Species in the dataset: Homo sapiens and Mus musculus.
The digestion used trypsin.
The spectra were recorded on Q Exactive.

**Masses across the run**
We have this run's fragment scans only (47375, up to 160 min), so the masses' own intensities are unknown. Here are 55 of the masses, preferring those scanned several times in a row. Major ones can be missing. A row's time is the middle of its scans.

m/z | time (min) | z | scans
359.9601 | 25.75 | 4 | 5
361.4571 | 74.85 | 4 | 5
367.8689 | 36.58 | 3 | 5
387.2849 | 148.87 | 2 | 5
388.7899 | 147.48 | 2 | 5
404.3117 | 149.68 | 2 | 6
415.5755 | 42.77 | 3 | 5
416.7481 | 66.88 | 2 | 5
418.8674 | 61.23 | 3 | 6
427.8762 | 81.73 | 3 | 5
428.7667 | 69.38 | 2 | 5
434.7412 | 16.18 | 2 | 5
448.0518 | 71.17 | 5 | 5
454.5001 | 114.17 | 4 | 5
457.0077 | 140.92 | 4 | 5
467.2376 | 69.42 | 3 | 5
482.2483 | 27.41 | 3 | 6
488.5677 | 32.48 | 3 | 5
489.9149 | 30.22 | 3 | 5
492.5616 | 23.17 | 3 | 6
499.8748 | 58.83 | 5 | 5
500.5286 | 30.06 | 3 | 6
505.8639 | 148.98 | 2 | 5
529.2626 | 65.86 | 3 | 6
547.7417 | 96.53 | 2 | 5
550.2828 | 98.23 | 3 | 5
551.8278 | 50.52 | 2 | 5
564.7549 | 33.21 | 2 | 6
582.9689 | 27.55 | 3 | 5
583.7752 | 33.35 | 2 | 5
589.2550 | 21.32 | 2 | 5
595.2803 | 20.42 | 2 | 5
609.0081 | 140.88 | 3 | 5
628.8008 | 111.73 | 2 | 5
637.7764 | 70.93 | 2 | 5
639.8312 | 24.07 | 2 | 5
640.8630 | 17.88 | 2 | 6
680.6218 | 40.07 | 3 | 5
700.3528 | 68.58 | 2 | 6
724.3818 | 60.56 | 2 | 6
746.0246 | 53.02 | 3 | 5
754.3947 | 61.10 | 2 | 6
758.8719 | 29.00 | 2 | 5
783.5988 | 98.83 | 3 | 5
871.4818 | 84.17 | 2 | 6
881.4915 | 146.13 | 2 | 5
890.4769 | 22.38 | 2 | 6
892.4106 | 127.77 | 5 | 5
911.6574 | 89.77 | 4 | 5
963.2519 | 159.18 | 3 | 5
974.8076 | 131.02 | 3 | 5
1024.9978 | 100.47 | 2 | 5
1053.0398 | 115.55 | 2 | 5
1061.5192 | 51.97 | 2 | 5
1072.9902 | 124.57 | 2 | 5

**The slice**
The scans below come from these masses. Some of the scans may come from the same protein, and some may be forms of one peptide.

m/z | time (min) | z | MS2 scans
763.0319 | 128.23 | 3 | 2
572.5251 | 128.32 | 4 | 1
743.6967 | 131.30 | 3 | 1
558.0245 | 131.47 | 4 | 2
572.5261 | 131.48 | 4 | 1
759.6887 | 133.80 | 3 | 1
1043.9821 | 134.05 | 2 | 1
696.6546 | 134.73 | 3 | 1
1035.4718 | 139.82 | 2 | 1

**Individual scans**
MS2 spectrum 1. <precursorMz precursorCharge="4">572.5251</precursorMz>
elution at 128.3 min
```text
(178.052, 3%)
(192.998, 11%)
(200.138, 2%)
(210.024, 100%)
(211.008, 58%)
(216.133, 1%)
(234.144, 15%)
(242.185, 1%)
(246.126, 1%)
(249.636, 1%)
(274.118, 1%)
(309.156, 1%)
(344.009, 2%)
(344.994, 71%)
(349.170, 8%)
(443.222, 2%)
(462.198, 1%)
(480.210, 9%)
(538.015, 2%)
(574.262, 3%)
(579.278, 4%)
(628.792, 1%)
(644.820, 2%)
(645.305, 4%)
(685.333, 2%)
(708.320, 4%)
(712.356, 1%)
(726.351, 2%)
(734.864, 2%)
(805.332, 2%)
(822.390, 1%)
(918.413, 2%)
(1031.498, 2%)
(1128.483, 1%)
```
Leading candidate: AKQDMAC(+57.02)LLKEYQEVMN(+0.98)SK - very strong, 99%
Source protein: Keratin, type II cuticular Hb5 (KRT85, P78386, Homo sapiens) (or a close relative), a common contaminant
Peak assignments:
b_2	200.138
y_2-H2O	216.133
y_2	234.144
y_3	349.170
b_4	443.222
y_4-H2O	462.198
y_4	480.210
b_5	574.262
y_5	579.278
y_10 2+	628.792
b_11 2+	644.820
b_6	645.305
y_11 2+	685.333
y_6	708.320
b_12 2+	726.351
b_7	805.332
b_8	918.413
b_9	1031.498
y_9	1128.483

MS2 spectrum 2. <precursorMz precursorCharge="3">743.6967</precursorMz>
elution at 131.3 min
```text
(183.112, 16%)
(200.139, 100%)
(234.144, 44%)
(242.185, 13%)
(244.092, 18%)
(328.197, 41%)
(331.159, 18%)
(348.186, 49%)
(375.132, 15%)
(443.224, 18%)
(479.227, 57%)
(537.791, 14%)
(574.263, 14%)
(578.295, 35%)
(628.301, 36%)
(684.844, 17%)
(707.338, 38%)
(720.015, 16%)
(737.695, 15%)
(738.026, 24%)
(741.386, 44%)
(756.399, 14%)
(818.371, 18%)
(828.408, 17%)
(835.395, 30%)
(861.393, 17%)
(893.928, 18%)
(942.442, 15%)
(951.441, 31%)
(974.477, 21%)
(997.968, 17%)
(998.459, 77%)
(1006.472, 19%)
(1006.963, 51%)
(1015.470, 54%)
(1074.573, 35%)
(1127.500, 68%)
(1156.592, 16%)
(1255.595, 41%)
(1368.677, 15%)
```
Against scan 1, this peptide measures about 58.00 Da lighter. Recurring here: scan 1's b_2, b_4, b_5 and y_2.
Leading candidate: AKQDMACLLKEYQEVMNSK - very strong, 99%
Source protein: Keratin, type II cuticular Hb5 (KRT85, P78386, Homo sapiens) (or a close relative), a common contaminant
Peak assignments:
b_2-NH3	183.112
b_2	200.139
y_2	234.144
int(LK)	242.185
int(QD)	244.092
b_3	328.197
y_3-NH3	331.159
y_3	348.186
int(QDM)	375.132
b_4	443.224
y_4	479.227
b_5	574.263
y_5	578.295
y_10 2+	628.301
y_11 2+	684.844
y_6	707.338
y_18 3+	720.015
precursor-H2O 3+	737.695
precursor-H2O 3+ 13C	738.026
y_12 2+	741.386
y_7-NH3	818.371
y_14 2+	828.408
y_7	835.395
b_8	861.393
y_15 2+	893.928
y_16-H2O 2+	942.442
y_16 2+	951.441
b_9	974.477
y_8	998.459
y_17-H2O 2+	1006.472
y_17-NH3 2+	1006.963
y_17 2+	1015.470
y_9	1127.500
y_10	1255.595
y_11	1368.677

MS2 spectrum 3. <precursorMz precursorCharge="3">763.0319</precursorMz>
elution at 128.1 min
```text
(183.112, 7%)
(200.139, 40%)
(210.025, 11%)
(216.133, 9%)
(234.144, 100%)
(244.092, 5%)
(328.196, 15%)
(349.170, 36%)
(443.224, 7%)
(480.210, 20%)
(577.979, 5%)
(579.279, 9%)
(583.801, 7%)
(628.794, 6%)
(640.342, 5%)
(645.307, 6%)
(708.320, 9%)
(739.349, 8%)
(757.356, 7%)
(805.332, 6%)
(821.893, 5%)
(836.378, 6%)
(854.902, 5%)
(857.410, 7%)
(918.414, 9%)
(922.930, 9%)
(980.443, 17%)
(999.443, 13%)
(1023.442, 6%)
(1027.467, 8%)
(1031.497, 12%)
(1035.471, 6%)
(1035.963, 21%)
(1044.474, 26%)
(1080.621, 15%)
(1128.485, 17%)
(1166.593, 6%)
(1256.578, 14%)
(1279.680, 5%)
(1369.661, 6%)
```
The same neutral mass as scan 1, at another charge and at about the same time. Recurring here: that scan's b_9, y_2, y_3, y_4, y_5, y_6, y_9 and y_10 2+.
Leading candidate: AKQDMAC(+57.02)LLKEYQEVMN(+0.98)SK - very strong, 99%
Source protein: Keratin, type II cuticular Hb5 (KRT85, P78386, Homo sapiens) (or a close relative), a common contaminant
Peak assignments:
b_2-NH3	183.112
b_2	200.139
y_2-H2O	216.133
y_2	234.144
int(QD)	244.092
b_3	328.196
y_3	349.170
b_4	443.224
y_4	480.210
y_5	579.279
y_10 2+	628.794
y_6	708.320
y_18 3+	739.349
precursor-NH3 3+	757.356
b_7	805.332
y_13 2+	821.893
y_7	836.378
b_14 2+	854.902
y_14 2+	857.410
b_8	918.414
y_15 2+	922.930
y_16 2+	980.443
y_8	999.443
b_17 2+	1027.467
b_9	1031.497
y_17-H2O 2+	1035.471
y_17-NH3 2+	1035.963
y_17 2+	1044.474
y_9	1128.485
y_10	1256.578
y_11	1369.661

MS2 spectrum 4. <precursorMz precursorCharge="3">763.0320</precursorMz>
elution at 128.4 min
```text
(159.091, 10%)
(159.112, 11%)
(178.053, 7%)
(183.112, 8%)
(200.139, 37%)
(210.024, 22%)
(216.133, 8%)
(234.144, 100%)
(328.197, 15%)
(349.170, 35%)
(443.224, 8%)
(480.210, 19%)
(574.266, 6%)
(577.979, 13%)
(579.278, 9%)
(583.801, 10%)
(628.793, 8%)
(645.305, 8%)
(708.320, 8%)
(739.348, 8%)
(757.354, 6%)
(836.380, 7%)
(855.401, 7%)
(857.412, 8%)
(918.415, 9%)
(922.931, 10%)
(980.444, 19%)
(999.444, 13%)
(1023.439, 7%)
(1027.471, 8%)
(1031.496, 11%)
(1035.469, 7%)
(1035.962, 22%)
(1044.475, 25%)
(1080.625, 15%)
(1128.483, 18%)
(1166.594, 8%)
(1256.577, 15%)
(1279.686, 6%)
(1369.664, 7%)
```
The same precursor as scan 3 and at about the same time. The peaks in common include that scan's y_10, y_10 2+, y_11, y_14 2+, y_15 2+, y_16 2+, y_17 2+ and y_18 3+.
Leading candidate: AKQDMAC(+57.02)LLKEYQEVMN(+0.98)SK - very strong, 99%
Source protein: Keratin, type II cuticular Hb5 (KRT85, P78386, Homo sapiens) (or a close relative), a common contaminant
Peak assignments:
b_2-NH3	183.112
b_2	200.139
y_2-H2O	216.133
y_2	234.144
b_3	328.197
y_3	349.170
b_4	443.224
y_4	480.210
b_5	574.266
y_5	579.278
y_10 2+	628.793
b_6	645.305
y_6	708.320
y_18 3+	739.348
precursor-NH3 3+	757.354
y_7	836.380
y_14 2+	857.412
b_8	918.415
y_15 2+	922.931
y_16 2+	980.444
y_8	999.444
b_17 2+	1027.471
b_9	1031.496
y_17-H2O 2+	1035.469
y_17-NH3 2+	1035.962
y_17 2+	1044.475
y_9	1128.483
y_10	1256.577
y_11	1369.664

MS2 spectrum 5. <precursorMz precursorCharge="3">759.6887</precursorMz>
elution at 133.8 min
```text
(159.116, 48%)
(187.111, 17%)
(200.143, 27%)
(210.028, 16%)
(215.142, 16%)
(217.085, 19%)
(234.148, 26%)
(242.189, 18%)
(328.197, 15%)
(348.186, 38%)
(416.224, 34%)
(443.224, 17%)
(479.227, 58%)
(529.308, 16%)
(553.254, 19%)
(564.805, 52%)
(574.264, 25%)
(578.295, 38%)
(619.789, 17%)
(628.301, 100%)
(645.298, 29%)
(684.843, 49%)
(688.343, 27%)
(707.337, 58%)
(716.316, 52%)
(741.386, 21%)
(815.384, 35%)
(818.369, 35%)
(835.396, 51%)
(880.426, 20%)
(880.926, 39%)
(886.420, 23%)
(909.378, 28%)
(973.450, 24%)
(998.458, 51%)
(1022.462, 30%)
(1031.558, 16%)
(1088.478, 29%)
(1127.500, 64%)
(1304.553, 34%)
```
Against scan 2, this peptide measures about 47.98 Da heavier. Shared peaks include that scan's y_5, y_6, y_7, y_8, y_9, y_10 2+, y_11 2+ and y_12 2+. Shifted by that mass: scan 2's b_8 to 909.378, b_9 to 1022.462.
Leading candidate: AKQDMAC(+47.98)LLKEYQEVMNSK - strong, 90%
Source protein: Keratin, type II cuticular Hb5 (KRT85, P78386, Homo sapiens) (or a close relative), a common contaminant
Peak assignments:
b_3	328.197
y_3	348.186
b_4	443.224
y_4	479.227
b_5	574.264
y_5	578.295
y_10-NH3 2+	619.789
y_10 2+	628.301
b_6	645.298
y_11 2+	684.843
y_6	707.337
y_12 2+	741.386
y_7-NH3	818.369
y_7	835.396
b_8	909.378
y_8	998.458
b_9	1022.462
y_9	1127.500

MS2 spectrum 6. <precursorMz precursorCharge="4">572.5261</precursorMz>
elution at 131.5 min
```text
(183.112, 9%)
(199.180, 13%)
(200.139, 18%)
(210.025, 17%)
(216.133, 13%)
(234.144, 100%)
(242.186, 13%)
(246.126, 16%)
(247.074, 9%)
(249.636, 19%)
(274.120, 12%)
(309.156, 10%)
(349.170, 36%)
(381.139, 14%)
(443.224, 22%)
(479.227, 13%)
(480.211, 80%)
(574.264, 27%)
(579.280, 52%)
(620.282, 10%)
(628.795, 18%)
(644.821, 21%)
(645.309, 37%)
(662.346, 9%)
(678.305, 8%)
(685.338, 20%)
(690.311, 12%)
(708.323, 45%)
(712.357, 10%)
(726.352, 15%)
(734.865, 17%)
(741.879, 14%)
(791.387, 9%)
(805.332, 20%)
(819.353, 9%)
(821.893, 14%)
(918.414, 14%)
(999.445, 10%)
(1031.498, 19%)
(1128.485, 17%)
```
Same neutral mass as scan 4, at another charge, but 3 min later. Shared peaks include scan 4's y_2, y_3, y_4, y_5, y_6, y_8, y_9 and y_10 2+.
Leading candidate: AKQDMAC(+57.02)LLKEYQEVMN(+0.98)SK - very strong, 99%
Source protein: Keratin, type II cuticular Hb5 (KRT85, P78386, Homo sapiens) (or a close relative), a common contaminant
Peak assignments:
b_2-NH3	183.112
b_2	200.139
y_2-H2O	216.133
y_2	234.144
int(LK)	242.186
int(C(+57.02)L-CO)	246.126
int(DM)	247.074
int(C(+57.02)L)	274.120
y_3	349.170
b_4	443.224
y_4	480.211
b_5	574.264
y_5	579.280
y_10-NH3 2+	620.282
y_10 2+	628.795
b_11 2+	644.821
y_11 2+	685.338
y_6-H2O	690.311
y_6	708.323
b_12 2+	726.352
y_12 2+	741.879
b_7	805.332
y_7-NH3	819.353
y_13 2+	821.893
b_8	918.414
y_8	999.445
b_9	1031.498
y_9	1128.485

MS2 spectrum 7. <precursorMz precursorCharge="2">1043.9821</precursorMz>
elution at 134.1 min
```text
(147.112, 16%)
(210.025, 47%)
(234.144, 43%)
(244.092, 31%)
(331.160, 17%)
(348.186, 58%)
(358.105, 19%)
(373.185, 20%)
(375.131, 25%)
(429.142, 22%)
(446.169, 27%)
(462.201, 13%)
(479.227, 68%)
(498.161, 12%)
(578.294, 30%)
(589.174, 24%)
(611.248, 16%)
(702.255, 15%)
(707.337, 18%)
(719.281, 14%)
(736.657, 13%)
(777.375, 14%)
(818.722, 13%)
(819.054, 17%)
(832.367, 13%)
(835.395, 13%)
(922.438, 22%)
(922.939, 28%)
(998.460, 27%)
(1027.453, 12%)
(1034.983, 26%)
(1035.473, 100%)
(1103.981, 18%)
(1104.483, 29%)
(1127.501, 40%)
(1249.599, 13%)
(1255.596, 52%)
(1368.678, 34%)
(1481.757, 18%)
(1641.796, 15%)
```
Against scan 2, this peptide measures about 142.12 Da lighter. The peaks in common include that scan's y_4, y_5, y_6, y_7, y_8, y_9, y_10 and y_11. Moved by the same mass: that scan's b_8 to 719.281 (b_6 here), b_9 to 832.367 (b_7 here).
Leading candidate: QDMAC(+57.02)LLKEYQEVMNSK - very strong, 99%
Source protein: Keratin, type II cuticular Hb5 (KRT85, P78386, Homo sapiens) (or a close relative), a common contaminant
Peak assignments:
y_1	147.112
y_2	234.144
b_2	244.092
y_3-NH3	331.160
y_3	348.186
b_3-NH3	358.105
b_3	375.131
b_4-NH3	429.142
b_4	446.169
y_4-NH3	462.201
y_4	479.227
y_5	578.294
b_5-NH3	589.174
b_6-NH3	702.255
y_6	707.337
b_6	719.281
b_7	832.367
y_7	835.395
y_15 2+	922.438
y_15 2+ 13C	922.939
y_8	998.460
precursor-H2O 2+	1034.983
precursor-NH3 2+	1035.473
y_9	1127.501
y_10	1255.596
y_11	1368.678
y_12	1481.757
y_13	1641.796

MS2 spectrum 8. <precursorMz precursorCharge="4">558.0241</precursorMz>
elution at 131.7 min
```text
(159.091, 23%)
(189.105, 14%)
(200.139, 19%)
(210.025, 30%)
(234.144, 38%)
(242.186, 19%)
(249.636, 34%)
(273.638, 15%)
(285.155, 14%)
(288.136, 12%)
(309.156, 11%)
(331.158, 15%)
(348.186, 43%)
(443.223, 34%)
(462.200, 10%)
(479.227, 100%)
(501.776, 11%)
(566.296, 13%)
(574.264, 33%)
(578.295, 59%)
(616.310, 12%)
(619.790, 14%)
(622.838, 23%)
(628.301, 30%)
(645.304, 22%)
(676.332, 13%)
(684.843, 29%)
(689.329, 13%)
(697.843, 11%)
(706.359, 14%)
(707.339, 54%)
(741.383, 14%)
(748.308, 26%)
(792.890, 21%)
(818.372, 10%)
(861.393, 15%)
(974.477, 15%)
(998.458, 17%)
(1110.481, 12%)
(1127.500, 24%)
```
Same neutral mass as scan 2, in a different charge state and at about the same time. The peaks in common include scan 2's y_4, y_5, y_6, y_8, y_9, y_10 2+, y_11 2+ and y_12 2+.
Leading candidate: AKQDMACLLKEYQEVMNSK - very strong, 99%
Source protein: Keratin, type II cuticular Hb5 (KRT85, P78386, Homo sapiens) (or a close relative), a common contaminant
Peak assignments:
b_2	200.139
y_2	234.144
int(LK)	242.186
int(ACL)	288.136
y_3-NH3	331.158
y_3	348.186
b_4	443.223
y_4-NH3	462.200
y_4	479.227
b_5	574.264
y_5	578.295
b_11 2+	616.310
y_10-NH3 2+	619.790
y_10 2+	628.301
b_6	645.304
y_11-NH3 2+	676.332
y_11 2+	684.843
y_6-H2O	689.329
b_12 2+	697.843
y_6	707.339
y_12 2+	741.383
b_7	748.308
y_13 2+	792.890
y_7-NH3	818.372
b_8	861.393
b_9	974.477
y_8	998.458
y_9-NH3	1110.481
y_9	1127.500

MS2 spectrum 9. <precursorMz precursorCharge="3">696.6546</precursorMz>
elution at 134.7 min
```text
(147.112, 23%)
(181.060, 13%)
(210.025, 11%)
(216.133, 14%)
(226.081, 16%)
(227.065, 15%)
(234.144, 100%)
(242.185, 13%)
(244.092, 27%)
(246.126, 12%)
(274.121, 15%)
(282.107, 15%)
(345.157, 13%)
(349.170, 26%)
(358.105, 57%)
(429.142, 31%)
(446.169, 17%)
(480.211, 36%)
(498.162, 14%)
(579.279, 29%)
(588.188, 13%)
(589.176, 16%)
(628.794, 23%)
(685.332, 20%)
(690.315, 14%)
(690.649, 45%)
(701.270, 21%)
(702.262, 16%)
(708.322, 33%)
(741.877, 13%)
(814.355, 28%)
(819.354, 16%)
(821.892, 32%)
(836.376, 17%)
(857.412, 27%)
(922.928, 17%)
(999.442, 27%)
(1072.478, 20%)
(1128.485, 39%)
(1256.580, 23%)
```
Against scan 7, the neutral mass is about 0.99 Da heavier. Recurring here: that scan's b_2, b_4, y_1 and y_2. Moved by the same mass: scan 7's y_3 to 349.170, y_4 to 480.211, y_5 to 579.279, y_6 to 708.322, y_7 to 836.376.
Leading candidate: QDMAC(+57.02)LLKEYQEVMN(+0.98)SK - very strong, 99%
Source protein: Keratin, type II cuticular Hb5 (KRT85, P78386, Homo sapiens) (or a close relative), a common contaminant
Peak assignments:
y_1	147.112
y_2-H2O	216.133
b_2-H2O	226.081
b_2-NH3	227.065
y_2	234.144
int(LK)	242.185
b_2	244.092
int(C(+57.02)L-CO)	246.126
int(C(+57.02)L)	274.121
int(AC(+57.02)L)	345.157
y_3	349.170
b_3-NH3	358.105
b_4-NH3	429.142
b_4	446.169
y_4	480.211
y_5	579.279
b_5-H2O	588.188
b_5-NH3	589.176
y_10 2+	628.794
y_11 2+	685.332
y_6-H2O	690.315
precursor-H2O 3+	690.649
b_6-H2O	701.270
b_6-NH3	702.262
y_6	708.322
y_12 2+	741.877
b_7-H2O	814.355
y_7-NH3	819.354
y_13 2+	821.892
y_7	836.376
y_14 2+	857.412
y_15 2+	922.928
y_8	999.442
b_9-NH3	1072.478
y_9	1128.485
y_10	1256.580

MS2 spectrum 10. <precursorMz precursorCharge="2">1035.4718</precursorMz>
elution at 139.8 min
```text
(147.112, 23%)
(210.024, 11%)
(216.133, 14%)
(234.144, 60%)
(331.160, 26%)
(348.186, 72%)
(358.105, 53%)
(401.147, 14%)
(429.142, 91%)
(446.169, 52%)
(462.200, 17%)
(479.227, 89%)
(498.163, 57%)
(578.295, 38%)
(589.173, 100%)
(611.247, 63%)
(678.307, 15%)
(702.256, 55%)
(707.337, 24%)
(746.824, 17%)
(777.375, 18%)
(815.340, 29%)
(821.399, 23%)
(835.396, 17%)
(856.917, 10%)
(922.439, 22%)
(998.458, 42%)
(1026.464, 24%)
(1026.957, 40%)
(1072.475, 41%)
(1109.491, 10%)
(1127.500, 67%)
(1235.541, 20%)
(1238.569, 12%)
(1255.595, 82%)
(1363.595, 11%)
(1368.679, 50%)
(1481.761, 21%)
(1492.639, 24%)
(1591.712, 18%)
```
Against scan 7, this peptide measures about 17.02 Da lighter. Recurring here: scan 7's y_6, y_7, y_8, y_9, y_10, y_11, y_12 and y_15 2+. Moved by the same mass: that scan's b_3 to 358.105, b_4 to 429.142, b_6 to 702.256, b_7 to 815.340.
Leading candidate: (-17.03)-QDMAC(+57.02)LLKEYQEVMNSK - very strong, 99%
Source protein: Keratin, type II cuticular Hb5 (KRT85, P78386, Homo sapiens) (or a close relative), a common contaminant
Peak assignments:
y_1	147.112
y_2-H2O	216.133
y_2	234.144
y_3-NH3	331.160
y_3	348.186
b_3	358.105
a_4	401.147
b_4	429.142
y_4-NH3	462.200
y_4	479.227
y_5	578.295
b_5	589.173
b_6	702.256
y_6	707.337
b_12 2+	746.824
b_7	815.340
y_13 2+	821.399
y_7	835.396
y_14 2+	856.917
y_15 2+	922.439
y_8	998.458
precursor-H2O 2+	1026.464
precursor-NH3 2+	1026.957
b_9	1072.475
y_9-H2O	1109.491
y_9	1127.500
b_10	1235.541
y_10-NH3	1238.569
y_10	1255.595
b_11	1363.595
y_11	1368.679
y_12	1481.761
b_12	1492.639
b_13	1591.712

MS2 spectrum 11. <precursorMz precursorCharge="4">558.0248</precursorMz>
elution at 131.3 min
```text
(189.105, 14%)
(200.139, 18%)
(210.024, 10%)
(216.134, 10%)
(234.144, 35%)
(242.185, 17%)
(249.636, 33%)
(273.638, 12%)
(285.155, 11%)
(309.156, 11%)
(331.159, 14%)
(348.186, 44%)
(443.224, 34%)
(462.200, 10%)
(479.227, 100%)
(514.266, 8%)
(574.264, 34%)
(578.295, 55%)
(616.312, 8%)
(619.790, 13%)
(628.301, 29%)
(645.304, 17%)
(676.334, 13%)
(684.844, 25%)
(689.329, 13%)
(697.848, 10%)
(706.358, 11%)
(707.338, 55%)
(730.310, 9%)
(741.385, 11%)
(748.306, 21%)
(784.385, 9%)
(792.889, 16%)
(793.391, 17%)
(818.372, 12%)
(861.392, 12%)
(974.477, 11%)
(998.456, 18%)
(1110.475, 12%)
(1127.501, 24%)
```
The same neutral mass as scan 2, in a different charge state and at about the same time. Shared peaks include that scan's y_4, y_5, y_6, y_8, y_9, y_10 2+, y_11 2+ and y_12 2+.
Leading candidate: AKQDMACLLKEYQEVMNSK - very strong, 99%
Source protein: Keratin, type II cuticular Hb5 (KRT85, P78386, Homo sapiens) (or a close relative), a common contaminant
Peak assignments:
b_2	200.139
y_2-H2O	216.134
y_2	234.144
int(LK)	242.185
y_3-NH3	331.159
y_3	348.186
b_4	443.224
y_4-NH3	462.200
y_4	479.227
b_5	574.264
y_5	578.295
b_11 2+	616.312
y_10-NH3 2+	619.790
y_10 2+	628.301
b_6	645.304
y_11-NH3 2+	676.334
y_11 2+	684.844
y_6-H2O	689.329
b_12 2+	697.848
y_6	707.338
y_12 2+	741.385
b_7	748.306
y_13 2+	792.889
y_13 2+ 13C	793.391
y_7-NH3	818.372
b_8	861.392
b_9	974.477
y_8	998.456
y_9-NH3	1110.475
y_9	1127.501

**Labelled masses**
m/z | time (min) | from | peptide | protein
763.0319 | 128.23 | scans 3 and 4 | AKQDMAC(+57.02)LLKEYQEVMN(+0.98)SK | KRT85 of Homo sapiens (or a close relative), a contaminant
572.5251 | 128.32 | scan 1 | AKQDMAC(+57.02)LLKEYQEVMN(+0.98)SK | KRT85 of Homo sapiens (or a close relative), a contaminant
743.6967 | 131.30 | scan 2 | AKQDMACLLKEYQEVMNSK | KRT85 of Homo sapiens (or a close relative), a contaminant
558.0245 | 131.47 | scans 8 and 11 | AKQDMACLLKEYQEVMNSK | KRT85 of Homo sapiens (or a close relative), a contaminant
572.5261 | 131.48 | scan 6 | AKQDMAC(+57.02)LLKEYQEVMN(+0.98)SK | KRT85 of Homo sapiens (or a close relative), a contaminant
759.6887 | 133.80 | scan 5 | AKQDMAC(+47.98)LLKEYQEVMNSK | KRT85 of Homo sapiens (or a close relative), a contaminant
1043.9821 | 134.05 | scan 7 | QDMAC(+57.02)LLKEYQEVMNSK | KRT85 of Homo sapiens (or a close relative), a contaminant
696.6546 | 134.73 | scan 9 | QDMAC(+57.02)LLKEYQEVMN(+0.98)SK | KRT85 of Homo sapiens (or a close relative), a contaminant
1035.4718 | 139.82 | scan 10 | (-17.03)-QDMAC(+57.02)LLKEYQEVMNSK | KRT85 of Homo sapiens (or a close relative), a contaminant

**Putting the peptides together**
- Scans 1, 2, 3, 4, 5, 6, 7, 8, 9, 10 and 11: 2 peptides of Keratin, type II cuticular Hb5 (KRT85, P78386, Homo sapiens), a common contaminant. These scans cover residues 395-413 of its 507 residues. Each could also come from a close relative.